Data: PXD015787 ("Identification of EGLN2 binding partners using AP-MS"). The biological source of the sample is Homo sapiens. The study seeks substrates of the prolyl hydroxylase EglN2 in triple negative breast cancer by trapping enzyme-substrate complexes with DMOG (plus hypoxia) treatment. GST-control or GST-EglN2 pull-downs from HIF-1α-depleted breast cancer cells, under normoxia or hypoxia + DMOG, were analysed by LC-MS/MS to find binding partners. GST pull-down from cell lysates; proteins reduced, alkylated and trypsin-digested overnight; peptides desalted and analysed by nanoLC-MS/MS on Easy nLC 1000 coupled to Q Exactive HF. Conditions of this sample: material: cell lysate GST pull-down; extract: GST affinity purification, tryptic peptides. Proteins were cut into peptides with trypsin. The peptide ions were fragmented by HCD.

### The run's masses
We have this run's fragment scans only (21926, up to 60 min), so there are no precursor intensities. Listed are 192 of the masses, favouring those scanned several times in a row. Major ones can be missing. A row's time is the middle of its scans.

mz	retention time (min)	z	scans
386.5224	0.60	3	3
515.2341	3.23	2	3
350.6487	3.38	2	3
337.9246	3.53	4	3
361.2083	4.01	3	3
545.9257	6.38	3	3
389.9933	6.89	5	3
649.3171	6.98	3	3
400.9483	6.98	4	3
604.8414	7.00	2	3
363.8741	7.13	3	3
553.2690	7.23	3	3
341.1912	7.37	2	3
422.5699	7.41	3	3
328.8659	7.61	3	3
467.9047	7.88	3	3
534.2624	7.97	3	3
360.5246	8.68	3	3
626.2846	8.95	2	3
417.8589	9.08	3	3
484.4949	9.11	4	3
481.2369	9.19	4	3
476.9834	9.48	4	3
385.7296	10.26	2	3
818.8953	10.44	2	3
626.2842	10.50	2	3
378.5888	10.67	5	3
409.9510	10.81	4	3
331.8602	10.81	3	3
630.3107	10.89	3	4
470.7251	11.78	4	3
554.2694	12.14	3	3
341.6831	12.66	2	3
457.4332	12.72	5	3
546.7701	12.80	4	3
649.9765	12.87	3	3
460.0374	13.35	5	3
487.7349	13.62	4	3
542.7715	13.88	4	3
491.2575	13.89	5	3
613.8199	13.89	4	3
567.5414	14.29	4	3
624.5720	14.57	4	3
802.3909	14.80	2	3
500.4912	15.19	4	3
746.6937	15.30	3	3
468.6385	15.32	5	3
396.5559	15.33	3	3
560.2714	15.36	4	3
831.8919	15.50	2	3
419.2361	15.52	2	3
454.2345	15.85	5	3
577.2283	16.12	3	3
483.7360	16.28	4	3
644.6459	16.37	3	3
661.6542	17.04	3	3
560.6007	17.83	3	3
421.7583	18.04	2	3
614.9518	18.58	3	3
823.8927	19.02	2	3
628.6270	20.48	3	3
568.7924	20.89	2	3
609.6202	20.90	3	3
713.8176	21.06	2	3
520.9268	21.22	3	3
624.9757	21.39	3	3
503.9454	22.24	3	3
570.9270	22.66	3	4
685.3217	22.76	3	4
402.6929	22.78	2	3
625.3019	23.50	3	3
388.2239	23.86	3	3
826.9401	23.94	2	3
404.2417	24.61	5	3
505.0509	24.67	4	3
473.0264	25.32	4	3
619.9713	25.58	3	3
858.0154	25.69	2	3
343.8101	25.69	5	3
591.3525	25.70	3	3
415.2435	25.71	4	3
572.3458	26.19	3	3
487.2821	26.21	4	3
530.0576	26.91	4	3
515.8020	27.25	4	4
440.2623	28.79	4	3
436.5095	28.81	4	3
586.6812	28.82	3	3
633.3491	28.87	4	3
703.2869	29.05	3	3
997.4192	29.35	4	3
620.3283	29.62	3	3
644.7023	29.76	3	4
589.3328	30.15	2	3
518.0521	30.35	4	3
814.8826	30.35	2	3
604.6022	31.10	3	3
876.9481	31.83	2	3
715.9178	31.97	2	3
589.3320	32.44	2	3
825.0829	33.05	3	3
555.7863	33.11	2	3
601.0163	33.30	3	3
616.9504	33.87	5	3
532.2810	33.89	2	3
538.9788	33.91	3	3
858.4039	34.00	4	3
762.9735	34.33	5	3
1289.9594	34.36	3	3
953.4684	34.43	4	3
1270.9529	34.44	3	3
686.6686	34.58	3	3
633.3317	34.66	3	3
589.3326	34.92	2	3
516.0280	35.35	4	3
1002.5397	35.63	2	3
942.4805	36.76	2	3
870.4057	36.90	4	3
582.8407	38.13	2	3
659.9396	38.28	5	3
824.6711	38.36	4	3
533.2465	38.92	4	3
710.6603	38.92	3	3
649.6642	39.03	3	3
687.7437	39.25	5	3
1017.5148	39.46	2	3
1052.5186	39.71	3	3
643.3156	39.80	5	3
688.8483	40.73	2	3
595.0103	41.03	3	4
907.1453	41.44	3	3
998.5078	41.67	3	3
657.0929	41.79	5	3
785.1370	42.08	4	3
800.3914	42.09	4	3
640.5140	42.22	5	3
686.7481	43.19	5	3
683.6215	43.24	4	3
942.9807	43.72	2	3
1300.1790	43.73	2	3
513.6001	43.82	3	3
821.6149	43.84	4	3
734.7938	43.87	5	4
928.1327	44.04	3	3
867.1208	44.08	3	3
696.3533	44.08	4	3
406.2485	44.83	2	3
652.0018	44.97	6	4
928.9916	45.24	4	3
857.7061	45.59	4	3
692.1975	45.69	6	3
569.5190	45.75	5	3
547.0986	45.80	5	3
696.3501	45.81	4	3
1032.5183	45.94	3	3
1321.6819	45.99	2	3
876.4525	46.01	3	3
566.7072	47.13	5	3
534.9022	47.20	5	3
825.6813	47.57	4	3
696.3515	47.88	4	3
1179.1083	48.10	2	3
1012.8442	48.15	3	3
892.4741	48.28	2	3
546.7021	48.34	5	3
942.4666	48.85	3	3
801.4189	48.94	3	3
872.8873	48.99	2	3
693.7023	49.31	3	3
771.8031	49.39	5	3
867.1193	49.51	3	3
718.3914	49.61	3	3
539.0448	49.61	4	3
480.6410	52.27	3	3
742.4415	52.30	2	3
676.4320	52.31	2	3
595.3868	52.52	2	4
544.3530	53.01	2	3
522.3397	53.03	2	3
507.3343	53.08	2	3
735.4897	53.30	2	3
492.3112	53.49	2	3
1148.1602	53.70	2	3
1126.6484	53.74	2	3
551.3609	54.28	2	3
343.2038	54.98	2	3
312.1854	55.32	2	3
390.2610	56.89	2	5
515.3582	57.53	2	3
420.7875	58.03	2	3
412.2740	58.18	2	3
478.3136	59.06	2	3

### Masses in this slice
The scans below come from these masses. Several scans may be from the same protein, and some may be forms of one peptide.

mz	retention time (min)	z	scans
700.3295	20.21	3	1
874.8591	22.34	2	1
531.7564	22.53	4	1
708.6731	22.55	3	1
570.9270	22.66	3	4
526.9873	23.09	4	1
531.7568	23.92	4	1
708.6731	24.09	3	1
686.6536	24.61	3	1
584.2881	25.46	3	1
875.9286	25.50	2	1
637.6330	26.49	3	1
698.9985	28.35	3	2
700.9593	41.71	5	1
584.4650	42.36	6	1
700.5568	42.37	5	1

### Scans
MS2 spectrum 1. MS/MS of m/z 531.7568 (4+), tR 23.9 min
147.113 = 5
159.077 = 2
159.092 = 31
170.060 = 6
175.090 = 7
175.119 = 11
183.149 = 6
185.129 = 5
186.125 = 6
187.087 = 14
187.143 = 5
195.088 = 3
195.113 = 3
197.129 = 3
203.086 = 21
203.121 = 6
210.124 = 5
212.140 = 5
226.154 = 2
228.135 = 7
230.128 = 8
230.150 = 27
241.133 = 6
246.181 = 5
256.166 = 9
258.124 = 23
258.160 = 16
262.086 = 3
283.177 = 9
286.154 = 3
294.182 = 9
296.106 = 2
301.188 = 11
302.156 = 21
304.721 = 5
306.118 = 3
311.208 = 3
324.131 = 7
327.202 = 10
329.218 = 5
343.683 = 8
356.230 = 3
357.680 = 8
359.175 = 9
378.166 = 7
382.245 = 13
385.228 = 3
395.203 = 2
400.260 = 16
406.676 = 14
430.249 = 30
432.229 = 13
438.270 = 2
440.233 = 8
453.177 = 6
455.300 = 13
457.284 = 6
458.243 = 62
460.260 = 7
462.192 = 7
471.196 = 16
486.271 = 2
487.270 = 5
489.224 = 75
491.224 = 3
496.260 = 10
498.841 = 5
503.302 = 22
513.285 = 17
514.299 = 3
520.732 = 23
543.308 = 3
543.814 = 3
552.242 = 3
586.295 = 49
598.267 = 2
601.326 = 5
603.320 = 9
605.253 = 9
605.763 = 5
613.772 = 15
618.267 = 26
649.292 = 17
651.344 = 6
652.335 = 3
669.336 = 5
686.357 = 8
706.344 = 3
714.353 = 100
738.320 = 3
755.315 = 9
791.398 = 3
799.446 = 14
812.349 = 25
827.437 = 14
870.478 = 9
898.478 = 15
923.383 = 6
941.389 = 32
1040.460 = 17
Matched peaks: 714.353 is b6+, 489.224 is y4+, 586.295 is b5+, 941.389 is y8+, 159.092 is imm. W, 230.150 is a2+, 618.267 is y5+, 812.349 is y7+, 520.732 is y9++, 258.124 is int. AW, 649.292 is y11++, 1040.460 is y9+, 471.196 is y8++, 258.160 is int. WV-CO, 613.772 is y10++, 898.478 is b8+, 799.446 is a7+, 406.676 is y7++, 827.437 is b7+, 175.119 is y1+, 605.253 is y10-NH3++, 870.478 is a8+, 357.680 is b6++, 230.128 is int. AW-CO, 686.357 is a6+, 324.131 is int. EGH, 378.166 is y6++, 462.192 is y8-H2O++, 923.383 is y8-H2O+, 185.129 is int. IA, 286.154 is int. WV, 195.088 is int. GH, 306.118 is int. EGH-H2O
Possible peptides:
1) [Carbamidomethyl]-SIRGDQIAWVEGHEPGC[Carbamidomethyl]R (60%)
2) SIRGD[Carbamidomethyl]QIAWVEGHEPGC[Carbamidomethyl]R (10%)
The fragments leave the site open.

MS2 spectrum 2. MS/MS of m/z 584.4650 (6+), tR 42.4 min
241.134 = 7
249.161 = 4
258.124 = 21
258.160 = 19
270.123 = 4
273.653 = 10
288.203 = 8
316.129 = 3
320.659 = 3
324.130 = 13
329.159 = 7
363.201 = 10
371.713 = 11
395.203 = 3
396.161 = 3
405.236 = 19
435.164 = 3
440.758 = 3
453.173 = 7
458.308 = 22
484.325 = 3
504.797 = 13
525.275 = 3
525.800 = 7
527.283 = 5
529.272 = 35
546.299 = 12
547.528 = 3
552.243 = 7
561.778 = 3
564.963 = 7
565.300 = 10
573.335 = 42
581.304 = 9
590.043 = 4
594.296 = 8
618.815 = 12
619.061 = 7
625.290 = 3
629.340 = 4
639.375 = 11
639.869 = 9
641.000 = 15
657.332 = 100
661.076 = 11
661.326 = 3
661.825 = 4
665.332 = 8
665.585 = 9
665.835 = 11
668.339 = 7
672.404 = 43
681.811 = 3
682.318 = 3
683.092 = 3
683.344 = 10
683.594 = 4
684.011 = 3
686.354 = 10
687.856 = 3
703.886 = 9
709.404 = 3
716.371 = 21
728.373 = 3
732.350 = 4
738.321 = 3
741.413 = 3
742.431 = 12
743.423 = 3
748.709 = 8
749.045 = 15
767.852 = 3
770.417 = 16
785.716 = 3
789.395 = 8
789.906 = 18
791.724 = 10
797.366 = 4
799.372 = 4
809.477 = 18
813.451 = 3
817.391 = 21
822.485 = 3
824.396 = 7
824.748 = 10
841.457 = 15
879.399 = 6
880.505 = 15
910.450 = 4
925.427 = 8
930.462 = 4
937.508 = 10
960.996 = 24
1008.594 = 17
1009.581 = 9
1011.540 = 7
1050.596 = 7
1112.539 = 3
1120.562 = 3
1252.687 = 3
Matched peaks: 657.332 is b6+, 672.404 is y6+, 573.335 is y5+, 529.272 is b5+, 458.308 is y4+, 716.371 is b13-H2O++, 405.236 is y7++, 770.417 is b7+, 841.457 is b8+, 880.505 is y8+, 324.130 is int. EGH, 581.304 is precursor-H2O^6, 288.203 is y2+, 453.173 is int. EGHE, 1011.540 is y9+, 329.159 is int. RGD, 629.340 is a6+, 1252.687 is y12+, 320.659 is b6-NH3++, 440.758 is y8++
Possible peptides:
1) SIRGDQIAWVEGHEPGC[Carbamidomethyl]RSIGALMAHVDAVIR selected as M+1 (90%)

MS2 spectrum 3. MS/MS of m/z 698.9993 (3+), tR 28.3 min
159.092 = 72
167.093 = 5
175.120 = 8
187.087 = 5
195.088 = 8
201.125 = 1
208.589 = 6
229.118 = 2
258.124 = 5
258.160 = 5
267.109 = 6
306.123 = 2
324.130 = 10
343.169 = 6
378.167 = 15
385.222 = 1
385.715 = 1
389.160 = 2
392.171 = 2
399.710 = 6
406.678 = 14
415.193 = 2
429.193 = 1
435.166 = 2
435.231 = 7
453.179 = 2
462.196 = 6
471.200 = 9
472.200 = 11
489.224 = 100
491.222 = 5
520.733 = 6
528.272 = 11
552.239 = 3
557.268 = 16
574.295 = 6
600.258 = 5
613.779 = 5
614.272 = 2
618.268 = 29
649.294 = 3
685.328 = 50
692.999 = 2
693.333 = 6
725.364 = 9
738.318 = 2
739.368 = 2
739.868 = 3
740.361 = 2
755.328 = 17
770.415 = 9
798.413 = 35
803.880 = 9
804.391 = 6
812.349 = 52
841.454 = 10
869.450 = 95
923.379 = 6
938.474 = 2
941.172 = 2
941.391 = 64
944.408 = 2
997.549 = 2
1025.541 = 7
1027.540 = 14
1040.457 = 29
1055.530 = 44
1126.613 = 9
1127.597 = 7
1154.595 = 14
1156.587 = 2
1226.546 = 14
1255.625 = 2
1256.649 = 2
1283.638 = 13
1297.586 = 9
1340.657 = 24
Matched peaks: 489.224 is y4+, 869.450 is b8+, 159.092 is imm. W, 941.391 is y8+, 812.349 is y7+, 685.328 is b6+, 1055.530 is b9+, 798.413 is b7+, 618.268 is y5+, 1040.457 is y9+, 1340.657 is b12+, 755.328 is y6+, 557.268 is b5+, 378.167 is y6++, 1226.546 is y10+, 406.678 is y7++, 1154.595 is b10+, 1027.540 is a9+, 1283.638 is b11+, 528.272 is b9++, 472.200 is y4-NH3+, 841.454 is a8+, 324.130 is int. EGH, 471.200 is y8++, 803.880 is b14++, 1297.586 is y11+, 770.415 is a7+, 175.120 is y1+, 195.088 is int. GH, 435.231 is b8++, 923.379 is y8-H2O+, 267.109 is int. HE, 520.733 is y9++, 399.710 is b7++, 693.333 is precursor-NH3+++, 343.169 is b6++, 462.196 is y8-H2O++, 167.093 is int. GH-CO, 258.124 is int. AW, 613.779 is y10++, 600.258 is y5-H2O+, 739.868 is b13++ 13C, 649.294 is y11++, 392.171 is y3+, 739.368 is b13++, 229.118 is b2+, 692.999 is precursor-H2O+++, 306.123 is int. EGH-H2O, 385.222 is b3+, 201.125 is a2+
Possible peptides:
1) [Formyl]-SIRGDQIAWVEGHEPGC[Carbamidomethyl]R (50%)
2) S[Formyl]IRGDQIAWVEGHEPGC[Carbamidomethyl]R (30%)
The fragments leave the site open.

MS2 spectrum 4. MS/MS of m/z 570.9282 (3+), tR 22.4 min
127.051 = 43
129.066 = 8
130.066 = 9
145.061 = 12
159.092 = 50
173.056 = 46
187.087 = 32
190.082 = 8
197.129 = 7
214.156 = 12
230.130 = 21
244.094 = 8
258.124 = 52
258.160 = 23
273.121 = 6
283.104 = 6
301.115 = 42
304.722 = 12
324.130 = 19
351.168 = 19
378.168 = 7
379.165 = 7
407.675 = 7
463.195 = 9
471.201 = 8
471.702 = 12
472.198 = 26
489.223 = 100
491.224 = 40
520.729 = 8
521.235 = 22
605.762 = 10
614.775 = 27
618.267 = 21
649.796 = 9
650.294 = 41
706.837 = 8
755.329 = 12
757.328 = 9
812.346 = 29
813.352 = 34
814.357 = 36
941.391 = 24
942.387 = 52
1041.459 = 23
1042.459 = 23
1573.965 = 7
Matched peaks: 489.223 is y4+, 159.092 is imm. W, 173.056 is b2+, 301.115 is b3+, 812.346 is y7+, 472.198 is y4-NH3+, 941.391 is y8+, 618.267 is y5+, 324.130 is int. EGH, 755.329 is y6+, 145.061 is a2+, 520.729 is y9++, 471.201 is y8++, 378.168 is y6++, 273.121 is a3+, 283.104 is b3-H2O+
Possible peptides:
1) GDQIAWVEGHEPGC[Carbamidomethyl]R (99%)

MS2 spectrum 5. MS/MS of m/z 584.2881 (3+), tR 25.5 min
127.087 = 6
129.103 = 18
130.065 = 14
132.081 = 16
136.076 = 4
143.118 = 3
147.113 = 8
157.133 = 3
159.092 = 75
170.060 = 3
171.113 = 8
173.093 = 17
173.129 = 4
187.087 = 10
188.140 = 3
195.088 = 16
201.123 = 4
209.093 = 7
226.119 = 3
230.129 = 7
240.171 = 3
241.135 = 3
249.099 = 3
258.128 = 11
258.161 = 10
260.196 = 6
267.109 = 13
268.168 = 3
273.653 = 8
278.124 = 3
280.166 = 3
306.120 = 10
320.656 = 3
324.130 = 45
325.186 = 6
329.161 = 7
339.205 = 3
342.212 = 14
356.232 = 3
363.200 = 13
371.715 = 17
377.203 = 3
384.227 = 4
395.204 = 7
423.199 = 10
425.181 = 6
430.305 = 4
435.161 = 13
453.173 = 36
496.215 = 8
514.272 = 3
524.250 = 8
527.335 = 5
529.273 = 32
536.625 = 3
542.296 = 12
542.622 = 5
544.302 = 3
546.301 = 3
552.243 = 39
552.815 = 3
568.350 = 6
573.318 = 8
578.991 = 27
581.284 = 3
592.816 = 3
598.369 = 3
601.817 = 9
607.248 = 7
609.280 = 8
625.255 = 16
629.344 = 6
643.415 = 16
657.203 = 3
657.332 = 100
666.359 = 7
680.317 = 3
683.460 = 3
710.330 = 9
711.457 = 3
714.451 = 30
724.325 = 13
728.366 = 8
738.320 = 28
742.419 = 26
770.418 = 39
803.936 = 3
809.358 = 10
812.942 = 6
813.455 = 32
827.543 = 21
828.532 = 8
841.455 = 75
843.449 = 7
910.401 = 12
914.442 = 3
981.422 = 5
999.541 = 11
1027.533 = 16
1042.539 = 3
Matched peaks: 657.332 is b6+, 159.092 is imm. W, 841.455 is b8+, 324.130 is int. EGH, 770.418 is b7+, 453.173 is int. EGHE, 529.273 is b5+, 813.455 is a8+, 742.419 is a7+, 173.093 is y2+, 625.255 is y6+, 1027.533 is b9+, 724.325 is y7+, 910.401 is y8+, 999.541 is a9+, 306.120 is int. EGH-H2O, 423.199 is int. VEGH, 496.215 is y5+, 607.248 is y6-H2O+, 173.129 is a2+, 201.123 is b2+, 320.656 is b6-NH3++, 377.203 is b7-NH3++, 514.272 is b9++
Possible peptides:
1) SIRGDQIAWVEGHEPG (99%)

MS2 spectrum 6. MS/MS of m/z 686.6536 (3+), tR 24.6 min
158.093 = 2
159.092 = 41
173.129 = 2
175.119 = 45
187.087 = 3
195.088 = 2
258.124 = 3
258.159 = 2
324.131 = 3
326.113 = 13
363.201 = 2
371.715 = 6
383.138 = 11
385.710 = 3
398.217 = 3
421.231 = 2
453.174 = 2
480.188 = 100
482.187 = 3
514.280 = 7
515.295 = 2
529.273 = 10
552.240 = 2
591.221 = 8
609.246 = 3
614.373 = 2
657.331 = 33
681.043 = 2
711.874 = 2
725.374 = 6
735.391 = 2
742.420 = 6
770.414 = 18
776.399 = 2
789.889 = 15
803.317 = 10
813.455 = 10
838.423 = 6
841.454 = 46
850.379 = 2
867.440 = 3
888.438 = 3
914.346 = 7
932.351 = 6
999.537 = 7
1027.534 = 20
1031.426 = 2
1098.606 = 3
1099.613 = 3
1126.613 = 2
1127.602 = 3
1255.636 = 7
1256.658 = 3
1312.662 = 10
Against scan 5, this peptide measures about 307.10 Da heavier. Shared peaks include scan 5's b5+, b6+, b7+, b8+ and b9+. Shifted by that mass: that scan's y2+ to 480.188 (y4+ here), y5+ to 803.317 (y7+ here), y6+ to 932.351 (y8+ here), y7+ to 1031.426 (y9+ here).
Matched peaks: 480.188 is y4+, 841.454 is b8+, 175.119 is y1+, 159.092 is imm. W, 657.331 is b6+, 1027.534 is b9+, 770.414 is b7+, 789.889 is b14++, 326.113 is y2+, 383.138 is y3+, 529.273 is b5+, 803.317 is y7+, 813.455 is a8+, 1312.662 is b12+, 591.221 is y5-H2O+, 1255.636 is b11+, 999.537 is a9+, 914.346 is y8-H2O+, 742.420 is a7+, 725.374 is b13++, 932.351 is y8+, 838.423 is b15++, 609.246 is y10++, 324.131 is int. EGH, 1099.613 is a10+ 13C, 1098.606 is a10+, 385.710 is b7++, 258.124 is int. AW, 195.088 is int. GH, 421.231 is b8++, 1031.426 is y9+, 1126.613 is b10+, 173.129 is a2+, 453.174 is int. EGHE, 158.093 is y1-NH3+
Possible peptides:
1) SIRGDQIAWVEGHEPGC[Trioxidation]R (90%)

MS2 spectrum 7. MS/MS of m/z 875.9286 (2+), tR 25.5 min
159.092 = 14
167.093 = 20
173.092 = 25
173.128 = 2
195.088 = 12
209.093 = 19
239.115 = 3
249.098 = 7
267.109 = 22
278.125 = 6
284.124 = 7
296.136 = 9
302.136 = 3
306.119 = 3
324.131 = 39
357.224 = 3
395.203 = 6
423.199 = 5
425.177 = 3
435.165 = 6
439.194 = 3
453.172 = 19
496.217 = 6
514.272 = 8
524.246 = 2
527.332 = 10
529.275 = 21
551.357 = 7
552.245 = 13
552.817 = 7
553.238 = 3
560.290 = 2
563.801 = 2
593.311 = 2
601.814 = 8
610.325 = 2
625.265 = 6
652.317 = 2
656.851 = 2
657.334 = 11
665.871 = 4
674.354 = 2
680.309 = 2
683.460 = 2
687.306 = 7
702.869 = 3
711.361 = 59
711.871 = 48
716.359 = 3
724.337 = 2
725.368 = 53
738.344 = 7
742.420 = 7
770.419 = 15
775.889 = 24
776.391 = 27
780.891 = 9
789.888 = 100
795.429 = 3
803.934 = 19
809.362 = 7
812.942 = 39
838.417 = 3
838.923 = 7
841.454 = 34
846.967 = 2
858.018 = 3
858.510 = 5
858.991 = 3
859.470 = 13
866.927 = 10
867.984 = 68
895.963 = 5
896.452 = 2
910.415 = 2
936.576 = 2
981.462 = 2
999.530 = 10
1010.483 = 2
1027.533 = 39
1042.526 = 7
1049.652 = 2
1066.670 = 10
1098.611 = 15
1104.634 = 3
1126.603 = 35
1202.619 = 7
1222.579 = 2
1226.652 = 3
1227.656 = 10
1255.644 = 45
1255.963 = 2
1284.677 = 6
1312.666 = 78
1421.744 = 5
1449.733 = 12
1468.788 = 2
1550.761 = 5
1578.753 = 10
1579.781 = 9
Same neutral mass as scan 5, at another charge and at about the same time. Shared peaks include that scan's b8+, b9+, b9++, y2+, y5+, y6+, y7+ and y8+.
Matched peaks: 789.888 is b14++, 1312.666 is b12+, 725.368 is b13++, 1255.644 is b11+, 324.131 is int. EGH, 1027.533 is b9+, 1126.603 is b10+, 841.454 is b8+, 173.092 is y2+, 267.109 is int. HE, 529.275 is b5+, 167.093 is int. GH-CO, 453.172 is int. EGHE, 770.419 is b7+, 1098.611 is a10+, 159.092 is imm. W, 1449.733 is b13+, 195.088 is int. GH, 657.334 is b6+, 866.927 is precursor-H2O++, 1578.753 is b14+, 1227.656 is a11+, 780.891 is b14-H2O++, 514.272 is b9++, 742.420 is a7+, 284.124 is y3-H2O+, 249.098 is int. HE-H2O, 496.217 is y5+, 1284.677 is a12+, 625.265 is y6+, 423.199 is int. VEGH, 306.119 is int. EGH-H2O, 439.194 is y4+, 838.417 is b15++, 357.224 is b3+, 302.136 is y3+, 239.115 is int. HE-CO, 716.359 is b13-H2O++, 1222.579 is y11+, 910.415 is y8+, 173.128 is a2+, 563.801 is b10++, 724.337 is y7+
Possible peptides:
1) SIRGDQIAWVEGHEPG (99%)

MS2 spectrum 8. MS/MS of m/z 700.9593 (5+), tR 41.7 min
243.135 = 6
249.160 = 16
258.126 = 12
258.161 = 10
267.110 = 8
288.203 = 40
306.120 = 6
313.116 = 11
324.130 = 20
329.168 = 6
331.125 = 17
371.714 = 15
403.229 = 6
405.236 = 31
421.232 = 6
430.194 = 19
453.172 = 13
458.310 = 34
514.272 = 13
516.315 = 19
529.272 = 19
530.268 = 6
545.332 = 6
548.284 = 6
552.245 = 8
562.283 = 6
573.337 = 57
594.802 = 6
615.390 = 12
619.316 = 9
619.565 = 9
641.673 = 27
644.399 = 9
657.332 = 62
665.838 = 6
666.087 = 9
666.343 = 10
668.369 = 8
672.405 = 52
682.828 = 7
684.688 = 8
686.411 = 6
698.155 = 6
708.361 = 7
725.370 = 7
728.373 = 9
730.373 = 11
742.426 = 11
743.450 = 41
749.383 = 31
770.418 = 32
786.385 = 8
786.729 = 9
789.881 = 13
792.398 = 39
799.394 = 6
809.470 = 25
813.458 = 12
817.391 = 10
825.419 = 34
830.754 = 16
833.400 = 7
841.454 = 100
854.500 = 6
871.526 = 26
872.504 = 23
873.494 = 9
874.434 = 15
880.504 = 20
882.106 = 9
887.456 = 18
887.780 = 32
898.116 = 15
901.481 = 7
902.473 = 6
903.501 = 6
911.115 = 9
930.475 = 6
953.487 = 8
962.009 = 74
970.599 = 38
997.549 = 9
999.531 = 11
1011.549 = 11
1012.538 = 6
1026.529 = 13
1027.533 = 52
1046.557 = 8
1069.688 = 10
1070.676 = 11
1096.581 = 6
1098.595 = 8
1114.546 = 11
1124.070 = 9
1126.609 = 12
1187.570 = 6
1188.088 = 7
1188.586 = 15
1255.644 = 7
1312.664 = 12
Against scan 7, the neutral mass is about 1749.92 Da heavier. Shared peaks include that scan's b8+, b9+, b9++, b10+, b11+, b12+, b13++ and b14++.
Matched peaks: 841.454 is b8+, 962.009 is y18++, 657.332 is b6+, 573.337 is y5+, 1027.533 is b9+, 672.405 is y6+, 288.203 is y2+, 792.398 is y22+++, 825.419 is y23+++, 458.310 is y4+, 770.418 is b7+, 749.383 is y21+++, 405.236 is y7++, 641.673 is y18+++, 809.470 is y7+, 880.504 is y8+, 324.130 is int. EGH, 529.272 is b5+, 887.456 is y24+++, 830.754 is b23+++, 1188.586 is y22++ 13C, 874.434 is b24+++, 898.116 is b25+++, 1026.529 is y19++, 789.881 is b14++, 514.272 is b9++, 453.172 is int. EGHE, 813.458 is a8+, 258.126 is int. AW, 1312.664 is b12+, 1126.609 is b10+, 730.373 is y20+++, 1011.549 is y9+, 742.426 is a7+, 911.115 is y25+++, 619.316 is b11-H2O++, 953.487 is y18-NH3++, 684.688 is y19+++, 267.110 is int. HE, 1188.088 is y22++, 1255.644 is b11+, 725.370 is b13++, 421.232 is b8++, 306.120 is int. EGH-H2O, 329.168 is b6++
Possible peptides:
1) SIRGDQIAWVEGHEPGC[Carbamidomethyl]RSIGALMAHVDAVIR (99%)

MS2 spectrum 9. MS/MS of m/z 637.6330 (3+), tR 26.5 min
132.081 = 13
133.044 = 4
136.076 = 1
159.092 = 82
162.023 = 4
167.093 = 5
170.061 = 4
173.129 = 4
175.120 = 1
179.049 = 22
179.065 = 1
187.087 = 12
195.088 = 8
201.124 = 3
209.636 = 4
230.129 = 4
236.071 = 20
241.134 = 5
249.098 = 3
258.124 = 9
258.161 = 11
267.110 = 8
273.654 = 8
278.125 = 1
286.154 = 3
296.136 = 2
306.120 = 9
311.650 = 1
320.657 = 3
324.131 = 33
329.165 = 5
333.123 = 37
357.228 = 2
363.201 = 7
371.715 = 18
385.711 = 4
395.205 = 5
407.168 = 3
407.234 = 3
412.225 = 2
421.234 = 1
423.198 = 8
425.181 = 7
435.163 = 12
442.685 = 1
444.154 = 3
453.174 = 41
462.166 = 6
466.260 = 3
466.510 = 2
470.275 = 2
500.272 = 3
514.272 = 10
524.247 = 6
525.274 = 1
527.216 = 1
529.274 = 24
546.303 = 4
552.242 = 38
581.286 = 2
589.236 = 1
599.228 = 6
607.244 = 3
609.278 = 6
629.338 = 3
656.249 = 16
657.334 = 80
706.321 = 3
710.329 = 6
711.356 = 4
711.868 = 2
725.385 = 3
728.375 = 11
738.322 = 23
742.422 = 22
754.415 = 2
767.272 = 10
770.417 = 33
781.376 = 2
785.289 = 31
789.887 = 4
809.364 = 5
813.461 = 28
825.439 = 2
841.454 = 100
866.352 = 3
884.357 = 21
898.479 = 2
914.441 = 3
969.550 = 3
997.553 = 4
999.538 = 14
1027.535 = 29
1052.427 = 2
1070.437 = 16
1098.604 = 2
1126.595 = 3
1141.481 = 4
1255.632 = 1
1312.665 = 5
Compared with scan 7, this peptide measures about 160.03 Da heavier. Recurring here: that scan's b6+, b7+, b8+, b9+, b9++, b10+, b12+ and b14++. Shifted by that mass: that scan's y2+ to 333.123 (y3+ here), y3+ to 462.166 (y4+ here), y4+ to 599.228 (y5+ here), y5+ to 656.249 (y6+ here), y6+ to 785.289 (y7+ here).
Matched peaks: 841.454 is b8+, 159.092 is imm. W, 657.334 is b6+, 453.174 is int. EGHE, 333.123 is y3+, 324.131 is int. EGH, 770.417 is b7+, 785.289 is y7+, 1027.535 is b9+, 813.461 is a8+, 529.274 is b5+, 742.422 is a7+, 179.049 is y1+, 884.357 is y8+, 236.071 is y2+, 656.249 is y6+, 1070.437 is y9+, 999.538 is a9+, 258.161 is int. WV-CO, 514.272 is b9++, 767.272 is y7-H2O+, 258.124 is int. AW, 306.120 is int. EGH-H2O, 423.198 is int. VEGH, 195.088 is int. GH, 267.110 is int. HE, 599.228 is y5+, 462.166 is y4+, 167.093 is int. GH-CO, 1312.665 is b12+, 133.044 is imm. C(cam), 230.129 is int. AW-CO, 385.711 is b7++, 789.887 is b14++, 173.129 is a2+, 1141.481 is y10+, 629.338 is a6+, 1126.595 is b10+, 286.154 is int. WV, 320.657 is b6-NH3++, 444.154 is y4-H2O+, 201.124 is b2+, 866.352 is y8-H2O+, 249.098 is int. HE-H2O, 781.376 is b14-NH3++, 1098.604 is a10+, 470.275 is int. IAWV, 412.225 is b8-H2O++, 1052.427 is y9-H2O+, 357.228 is b3+, 421.234 is b8++, 442.685 is y8++
Possible peptides:
1) SIRGDQIAWVEGHEPGC[Carbamidomethyl] (99%)

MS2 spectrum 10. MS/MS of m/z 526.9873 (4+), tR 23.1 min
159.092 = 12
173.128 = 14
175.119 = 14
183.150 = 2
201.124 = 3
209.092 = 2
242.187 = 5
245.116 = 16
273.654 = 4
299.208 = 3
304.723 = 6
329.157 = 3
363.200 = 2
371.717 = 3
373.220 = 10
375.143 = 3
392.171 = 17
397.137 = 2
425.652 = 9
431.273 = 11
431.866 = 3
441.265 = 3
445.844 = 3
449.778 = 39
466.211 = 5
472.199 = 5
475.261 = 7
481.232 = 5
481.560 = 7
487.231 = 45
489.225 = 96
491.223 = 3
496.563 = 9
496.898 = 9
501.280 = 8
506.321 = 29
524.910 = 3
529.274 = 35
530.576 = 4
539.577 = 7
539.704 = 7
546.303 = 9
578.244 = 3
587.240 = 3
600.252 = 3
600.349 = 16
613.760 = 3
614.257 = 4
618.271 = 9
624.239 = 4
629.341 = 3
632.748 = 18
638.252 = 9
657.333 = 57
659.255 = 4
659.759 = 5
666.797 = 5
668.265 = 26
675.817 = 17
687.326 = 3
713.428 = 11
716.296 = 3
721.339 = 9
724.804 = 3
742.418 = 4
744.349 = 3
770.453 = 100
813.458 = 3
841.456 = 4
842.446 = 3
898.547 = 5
Compared with scan 6, this peptide measures about 46.98 Da heavier. Recurring here: that scan's b5+, b6+, b8+ and y1+. Shifted by that mass, divided by the ion's charge: that scan's y10++ to 632.748.
Matched peaks: 489.225 is y4+, 657.333 is b6+, 529.274 is b5+, 668.265 is y11++, 632.748 is y10++, 392.171 is y3+, 675.817 is b12++, 245.116 is y4++, 173.128 is a2+, 175.119 is y1+, 159.092 is imm. W, 496.898 is b13+++ 13C, 496.563 is b13+++, 618.271 is y5+, 501.280 is a5+, 539.577 is b14+++, 539.704 is y9++, 472.199 is y4-NH3+, 659.759 is y11-NH3++, 841.456 is b8+, 659.255 is y11-H2O++, 624.239 is y10-NH3++, 600.252 is y5-H2O+, 329.157 is int. RGD, 813.458 is a8+, 629.341 is a6+, 724.804 is y12++, 375.143 is y3-NH3+, 716.296 is y12-NH3++, 445.844 is y11+++, 201.124 is b2+
Possible peptides:
1) SIRGDQIAWVEGHEPGC[Carbamidomethyl]R plus a calcium ion in place of two protons (+37.947 Da), site not determined (90%)

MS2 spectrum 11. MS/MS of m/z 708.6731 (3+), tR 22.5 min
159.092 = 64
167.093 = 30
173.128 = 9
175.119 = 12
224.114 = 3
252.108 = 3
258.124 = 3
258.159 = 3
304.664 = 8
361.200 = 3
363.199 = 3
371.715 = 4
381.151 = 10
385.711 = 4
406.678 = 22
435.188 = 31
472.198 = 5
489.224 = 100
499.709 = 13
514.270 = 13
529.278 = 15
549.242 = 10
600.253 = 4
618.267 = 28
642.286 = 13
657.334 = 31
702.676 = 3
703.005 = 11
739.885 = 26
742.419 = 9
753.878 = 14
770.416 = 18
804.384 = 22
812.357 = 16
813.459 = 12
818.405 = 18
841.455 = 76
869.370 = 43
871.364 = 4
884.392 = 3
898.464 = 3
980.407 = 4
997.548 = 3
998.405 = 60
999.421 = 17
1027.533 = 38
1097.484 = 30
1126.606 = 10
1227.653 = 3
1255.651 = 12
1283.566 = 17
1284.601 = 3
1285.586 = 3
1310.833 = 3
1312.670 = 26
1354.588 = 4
Against scan 10, this peptide measures about 19.08 Da heavier. Shared peaks include scan 10's b5+, b6+, b8+, y1+, y4+ and y5+. Shifted by that mass, divided by the ion's charge: scan 10's y9++ to 549.242, y10++ to 642.286.
Matched peaks: 489.224 is y4+, 841.455 is b8+, 159.092 is imm. W, 998.405 is y8+, 869.370 is y7+, 1027.533 is b9+, 435.188 is y7++, 657.334 is b6+, 1097.484 is y9+, 618.267 is y5+, 1312.670 is b12+, 406.678 is y6++, 818.405 is b14++, 770.416 is b7+, 1283.566 is y10+, 812.357 is y6+, 529.278 is b5+, 753.878 is b13++, 642.286 is y10++, 514.270 is b9++, 499.709 is y8++, 175.119 is y1+, 1255.651 is b11+, 813.459 is a8+, 703.005 is precursor-NH3+++, 1126.606 is b10+, 381.151 is int. EGH[Carbamidomethyl], 549.242 is y9++, 173.128 is a2+, 742.419 is a7+, 472.198 is y4-NH3+, 980.407 is y8-H2O+, 1354.588 is y11+, 385.711 is b7++, 600.253 is y5-H2O+, 252.108 is int. GH[Carbamidomethyl], 1227.653 is a11+, 884.392 is y15++, 702.676 is precursor-H2O+++, 258.124 is int. AW, 224.114 is int. GH[Carbamidomethyl]-CO
Possible peptides:
1) SIRGDQIAWVEGH[Carbamidomethyl]EPGC[Carbamidomethyl]R (90%)

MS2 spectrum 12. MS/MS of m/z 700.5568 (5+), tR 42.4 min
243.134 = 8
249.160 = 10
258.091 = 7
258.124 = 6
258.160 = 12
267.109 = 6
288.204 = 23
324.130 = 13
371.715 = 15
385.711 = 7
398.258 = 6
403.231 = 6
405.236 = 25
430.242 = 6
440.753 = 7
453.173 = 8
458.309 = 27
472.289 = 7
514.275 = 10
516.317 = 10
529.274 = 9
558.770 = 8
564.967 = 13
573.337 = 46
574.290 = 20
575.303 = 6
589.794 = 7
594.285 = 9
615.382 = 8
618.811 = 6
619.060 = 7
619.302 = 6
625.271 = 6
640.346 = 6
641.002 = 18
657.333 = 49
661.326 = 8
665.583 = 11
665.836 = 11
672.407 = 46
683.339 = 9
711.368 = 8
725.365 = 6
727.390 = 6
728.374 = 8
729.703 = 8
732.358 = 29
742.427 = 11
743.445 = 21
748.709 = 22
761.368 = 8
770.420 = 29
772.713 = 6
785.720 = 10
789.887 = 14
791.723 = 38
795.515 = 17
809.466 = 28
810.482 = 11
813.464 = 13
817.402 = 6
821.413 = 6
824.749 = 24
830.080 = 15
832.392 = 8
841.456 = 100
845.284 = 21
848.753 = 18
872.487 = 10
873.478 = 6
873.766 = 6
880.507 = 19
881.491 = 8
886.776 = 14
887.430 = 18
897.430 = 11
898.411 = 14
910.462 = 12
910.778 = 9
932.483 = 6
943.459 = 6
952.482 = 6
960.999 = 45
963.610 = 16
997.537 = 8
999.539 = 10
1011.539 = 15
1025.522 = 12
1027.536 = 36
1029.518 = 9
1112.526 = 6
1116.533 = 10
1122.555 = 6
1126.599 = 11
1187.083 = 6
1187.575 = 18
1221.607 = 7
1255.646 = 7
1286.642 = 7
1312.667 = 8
Relative to scan 8, this peptide measures about 2.01 Da lighter. Recurring here: scan 8's y2+, y4+, y5+, y6+, y7+, y7++, y8+ and y9+. Shifted by that mass, divided by the ion's charge: scan 8's b23+++ to 830.080, b24+++ to 873.766, b25+++ to 897.430, y18++ to 960.999, y18+++ to 641.002.
Matched peaks: 841.456 is b8+, 657.333 is b6+, 672.407 is y6+, 573.337 is y5+, 960.999 is y18++, 791.723 is y22+++, 1027.536 is b9+, 770.420 is b7+, 809.466 is y7+, 458.309 is y4+, 405.236 is y7++, 824.749 is y23+++, 288.204 is y2+, 748.709 is y21+++, 880.507 is y8+, 641.002 is y18+++, 830.080 is b23+++, 1011.539 is y9+, 789.887 is b14++, 886.776 is y24+++, 324.130 is int. EGH, 813.464 is a8+, 910.462 is y25+++, 1025.522 is y19++, 742.427 is a7+, 897.430 is b25+++, 1126.599 is b10+, 514.275 is b9++, 999.539 is a9+, 529.274 is b5+, 729.703 is y20+++, 1312.667 is b12+, 453.173 is int. EGHE, 1255.646 is b11+, 440.753 is y8++, 385.711 is b7++, 952.482 is y18-NH3++, 1187.083 is y22++, 267.109 is int. HE, 873.766 is b24+++, 258.124 is int. AW, 1122.555 is y21++, 725.365 is b13++
Possible peptides:
1) SIRGDQIAWVEGHEP[Oxidation]GC[Carbamidomethyl]RS[Dehydrated]IGALMAHVDAVIR (70%)
2) SIRGDQIAWVEGHEPGC[Carbamidomethyl]RS[Dehydrated]IGALM[Oxidation]AHVDAVIR (15%)
The fragments leave the site open.

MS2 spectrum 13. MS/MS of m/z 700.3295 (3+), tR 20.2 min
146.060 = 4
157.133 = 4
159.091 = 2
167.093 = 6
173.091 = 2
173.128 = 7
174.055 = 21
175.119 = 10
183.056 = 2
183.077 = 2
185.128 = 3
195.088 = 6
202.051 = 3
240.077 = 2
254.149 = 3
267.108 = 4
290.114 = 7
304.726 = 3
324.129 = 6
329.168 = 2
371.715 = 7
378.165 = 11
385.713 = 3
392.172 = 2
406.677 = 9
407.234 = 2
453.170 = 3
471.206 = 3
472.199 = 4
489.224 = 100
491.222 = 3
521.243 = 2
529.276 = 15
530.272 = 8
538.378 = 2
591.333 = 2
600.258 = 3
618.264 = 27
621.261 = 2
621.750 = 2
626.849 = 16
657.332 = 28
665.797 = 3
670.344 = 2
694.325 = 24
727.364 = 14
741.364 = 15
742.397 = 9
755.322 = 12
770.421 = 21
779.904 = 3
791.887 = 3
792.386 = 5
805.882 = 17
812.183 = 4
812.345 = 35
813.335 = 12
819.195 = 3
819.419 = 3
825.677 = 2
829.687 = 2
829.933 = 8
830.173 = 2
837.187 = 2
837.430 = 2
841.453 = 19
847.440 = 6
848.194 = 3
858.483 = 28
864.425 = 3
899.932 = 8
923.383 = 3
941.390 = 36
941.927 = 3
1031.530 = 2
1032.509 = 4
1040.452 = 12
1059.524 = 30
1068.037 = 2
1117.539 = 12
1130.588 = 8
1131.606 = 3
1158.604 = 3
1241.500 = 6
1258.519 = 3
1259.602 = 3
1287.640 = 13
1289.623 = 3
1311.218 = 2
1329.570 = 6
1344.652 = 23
Against scan 11, this peptide measures about 25.03 Da lighter. Recurring here: that scan's b5+, b6+, b7+, b7++, b8+, y1+, y4+ and y5+. Shifted by that mass, divided by the ion's charge: that scan's b12+ to 1287.640 (b11+ here), b13++ to 741.364, b14++ to 805.882, y10+ to 1258.519, y11+ to 1329.570.
Matched peaks: 489.224 is y4+, 941.390 is y8+, 812.345 is y7+, 1059.524 is b9+, 657.332 is b6+, 618.264 is y5+, 694.325 is precursor-H2O+++, 1344.652 is b12+, 770.421 is b7+, 841.453 is b8+, 805.882 is b14++, 529.276 is b5+, 741.364 is b13++, 1287.640 is b11+, 755.322 is y6+, 1040.452 is y9+, 378.165 is y6++, 175.119 is y1+, 406.677 is y7++, 530.272 is b9++, 173.128 is a2+, 290.114 is int. AW[Dioxidation], 1329.570 is y11+, 324.129 is int. EGH, 1241.500 is y10-NH3+, 195.088 is int. GH, 167.093 is int. GH-CO, 267.108 is int. HE, 472.199 is y4-NH3+, 157.133 is int. IA-CO, 385.713 is b7++, 185.128 is int. IA, 600.258 is y5-H2O+, 1158.604 is b10+, 923.383 is y8-H2O+, 453.170 is int. EGHE, 1258.519 is y10+, 471.206 is y8++, 1031.530 is a9+, 621.261 is y10-NH3++, 329.168 is b6++, 392.172 is y3+, 159.091 is imm. W
Possible peptides:
1) SIRGDQIAW[Dioxidation]VEGHEPGC[Carbamidomethyl]R (90%)

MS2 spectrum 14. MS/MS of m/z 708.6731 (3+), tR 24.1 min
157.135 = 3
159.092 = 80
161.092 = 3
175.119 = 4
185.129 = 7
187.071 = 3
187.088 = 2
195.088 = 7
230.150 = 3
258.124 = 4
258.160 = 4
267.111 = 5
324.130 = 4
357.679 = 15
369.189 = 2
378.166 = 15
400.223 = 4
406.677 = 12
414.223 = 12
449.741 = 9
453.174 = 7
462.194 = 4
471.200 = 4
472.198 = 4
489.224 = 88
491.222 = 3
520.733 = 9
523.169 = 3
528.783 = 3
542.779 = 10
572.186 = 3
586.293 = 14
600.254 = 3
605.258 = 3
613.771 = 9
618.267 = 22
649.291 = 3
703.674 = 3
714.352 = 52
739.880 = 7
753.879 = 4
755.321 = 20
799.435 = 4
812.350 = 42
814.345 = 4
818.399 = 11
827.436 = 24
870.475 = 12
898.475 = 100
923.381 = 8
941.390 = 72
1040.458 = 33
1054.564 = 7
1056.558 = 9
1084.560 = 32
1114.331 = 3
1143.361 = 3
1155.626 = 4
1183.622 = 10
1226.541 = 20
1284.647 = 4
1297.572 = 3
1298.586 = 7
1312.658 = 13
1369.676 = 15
Matched peaks: 898.475 is b8+, 489.224 is y4+, 159.092 is imm. W, 941.390 is y8+, 714.352 is b6+, 812.350 is y7+, 1040.458 is y9+, 1084.560 is b9+, 827.436 is b7+, 618.267 is y5+, 755.321 is y6+, 1226.541 is y10+, 1369.676 is b12+, 357.679 is b6++, 378.166 is y6++, 586.293 is b5+, 1312.658 is b11+, 406.677 is y7++, 870.475 is a8+, 414.223 is b7++, 818.399 is b14++, 542.779 is b9++, 1183.622 is b10+, 520.733 is y9++, 1056.558 is a9+, 613.771 is y10++, 449.741 is b8++, 923.381 is y8-H2O+, 185.129 is int. IA, 453.174 is int. EGHE, 195.088 is int. GH, 267.111 is int. HE, 472.198 is y4-NH3+, 258.124 is int. AW, 471.200 is y8++, 753.879 is b13++, 1155.626 is a10+, 462.194 is y8-H2O++, 324.130 is int. EGH, 175.119 is y1+, 230.150 is a2+, 1297.572 is y11+, 649.291 is y11++, 187.071 is int. EG, 600.254 is y5-H2O+, 157.135 is int. IA-CO, 605.258 is y10-NH3++
Possible peptides:
1) [Carbamidomethyl]-SIRGDQIAWVEGHEPGC[Carbamidomethyl]R (45%)
2) SIRGD[Carbamidomethyl]QIAWVEGHEPGC[Carbamidomethyl]R (20%)
The fragments leave the site open.

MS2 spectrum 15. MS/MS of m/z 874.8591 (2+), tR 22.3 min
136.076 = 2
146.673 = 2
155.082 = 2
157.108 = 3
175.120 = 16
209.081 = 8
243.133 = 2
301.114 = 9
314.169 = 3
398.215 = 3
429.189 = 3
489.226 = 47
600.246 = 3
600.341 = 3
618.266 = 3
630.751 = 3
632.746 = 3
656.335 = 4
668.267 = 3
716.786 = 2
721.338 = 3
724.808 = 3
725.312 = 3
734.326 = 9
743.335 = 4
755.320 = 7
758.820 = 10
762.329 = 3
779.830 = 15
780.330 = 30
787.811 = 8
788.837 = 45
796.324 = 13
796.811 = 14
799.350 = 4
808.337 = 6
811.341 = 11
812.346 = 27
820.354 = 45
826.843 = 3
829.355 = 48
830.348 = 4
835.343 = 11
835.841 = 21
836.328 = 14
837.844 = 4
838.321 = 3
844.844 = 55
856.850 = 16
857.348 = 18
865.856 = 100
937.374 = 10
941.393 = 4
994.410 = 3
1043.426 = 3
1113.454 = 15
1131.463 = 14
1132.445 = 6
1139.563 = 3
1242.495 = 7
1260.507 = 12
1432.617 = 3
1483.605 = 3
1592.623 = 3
Matched peaks: nothing assigned
Possible peptides: no reliable match

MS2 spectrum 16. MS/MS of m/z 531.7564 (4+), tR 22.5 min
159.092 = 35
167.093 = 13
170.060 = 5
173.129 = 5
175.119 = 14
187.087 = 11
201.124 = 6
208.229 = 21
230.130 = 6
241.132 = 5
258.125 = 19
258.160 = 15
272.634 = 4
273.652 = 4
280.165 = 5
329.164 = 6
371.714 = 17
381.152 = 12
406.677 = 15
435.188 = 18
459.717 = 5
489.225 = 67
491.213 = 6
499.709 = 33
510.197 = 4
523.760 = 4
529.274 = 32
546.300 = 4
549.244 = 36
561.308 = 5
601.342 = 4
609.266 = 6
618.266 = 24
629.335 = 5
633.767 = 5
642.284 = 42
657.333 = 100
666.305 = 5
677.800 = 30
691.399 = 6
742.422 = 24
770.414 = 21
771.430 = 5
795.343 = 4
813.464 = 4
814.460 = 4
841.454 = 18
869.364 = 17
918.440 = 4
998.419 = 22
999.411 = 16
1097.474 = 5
The same neutral mass as scan 11, in a different charge state and at about the same time. Recurring here: scan 11's y6++, y7+, y7++, y8+, y8++, y9+, y9++ and y10++.
Matched peaks: 657.333 is b6+, 489.225 is y4+, 642.284 is y10++, 549.244 is y9++, 159.092 is imm. W, 499.709 is y8++, 529.274 is b5+, 677.800 is y11++, 742.422 is a7+, 618.266 is y5+, 998.419 is y8+, 770.414 is b7+, 258.125 is int. AW, 841.454 is b8+, 435.188 is y7++, 869.364 is y7+, 406.677 is y6++, 175.119 is y1+, 381.152 is int. EGH[Carbamidomethyl], 201.124 is b2+, 230.130 is int. AW-CO, 1097.474 is y9+, 633.767 is y10-NH3++, 629.335 is a6+, 173.129 is a2+, 510.197 is int. EGH[Carbamidomethyl]E
Possible peptides:
1) SIRGDQIAWVEGH[Carbamidomethyl]EPGC[Carbamidomethyl]R (85%)

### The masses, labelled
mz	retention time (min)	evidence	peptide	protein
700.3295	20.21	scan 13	SIRGDQIAW[Dioxidation]VEGHEPGC[Carbamidomethyl]R	EGLN2
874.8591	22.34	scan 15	no label	-
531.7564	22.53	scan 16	SIRGDQIAWVEGH[Carbamidomethyl]EPGC[Carbamidomethyl]R	EGLN2
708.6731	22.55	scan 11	SIRGDQIAWVEGH[Carbamidomethyl]EPGC[Carbamidomethyl]R	EGLN2
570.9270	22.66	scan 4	GDQIAWVEGHEPGC[Carbamidomethyl]R	EGLN2
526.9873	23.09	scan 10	SIRGDQIAWVEGHEPGC[Carbamidomethyl]R with a calcium ion in place of two protons (+37.947 Da) (unlocalised)	EGLN2
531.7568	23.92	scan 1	[Carbamidomethyl]-SIRGDQIAWVEGHEPGC[Carbamidomethyl]R (uncertain)	EGLN2, if the peptide is right
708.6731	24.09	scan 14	[Carbamidomethyl]-SIRGDQIAWVEGHEPGC[Carbamidomethyl]R (only a guess)	EGLN2, if the peptide is right
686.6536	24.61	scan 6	SIRGDQIAWVEGHEPGC[Trioxidation]R	EGLN2
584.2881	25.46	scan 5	SIRGDQIAWVEGHEPG	EGLN2
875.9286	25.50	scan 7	SIRGDQIAWVEGHEPG	EGLN2
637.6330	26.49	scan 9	SIRGDQIAWVEGHEPGC[Carbamidomethyl]	EGLN2
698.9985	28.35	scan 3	[Formyl]-SIRGDQIAWVEGHEPGC[Carbamidomethyl]R (site uncertain)	EGLN2
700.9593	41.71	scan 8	SIRGDQIAWVEGHEPGC[Carbamidomethyl]RSIGALMAHVDAVIR	EGLN2
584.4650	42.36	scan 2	SIRGDQIAWVEGHEPGC[Carbamidomethyl]RSIGALMAHVDAVIR selected as M+1	EGLN2
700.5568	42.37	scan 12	SIRGDQIAWVEGHEP[Oxidation]GC[Carbamidomethyl]RS[Dehydrated]IGALMAHVDAVIR (site uncertain)	EGLN2

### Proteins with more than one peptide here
- Scans 2, 3, 4, 5, 6, 7, 8, 9, 10, 11, 12, 13 and 16: 5 peptides of Prolyl hydroxylase EGLN2 (EGLN2, Q96KS0). These scans cover residues 234-265 of its 407 residues. Scans 1 and 14 may belong here too.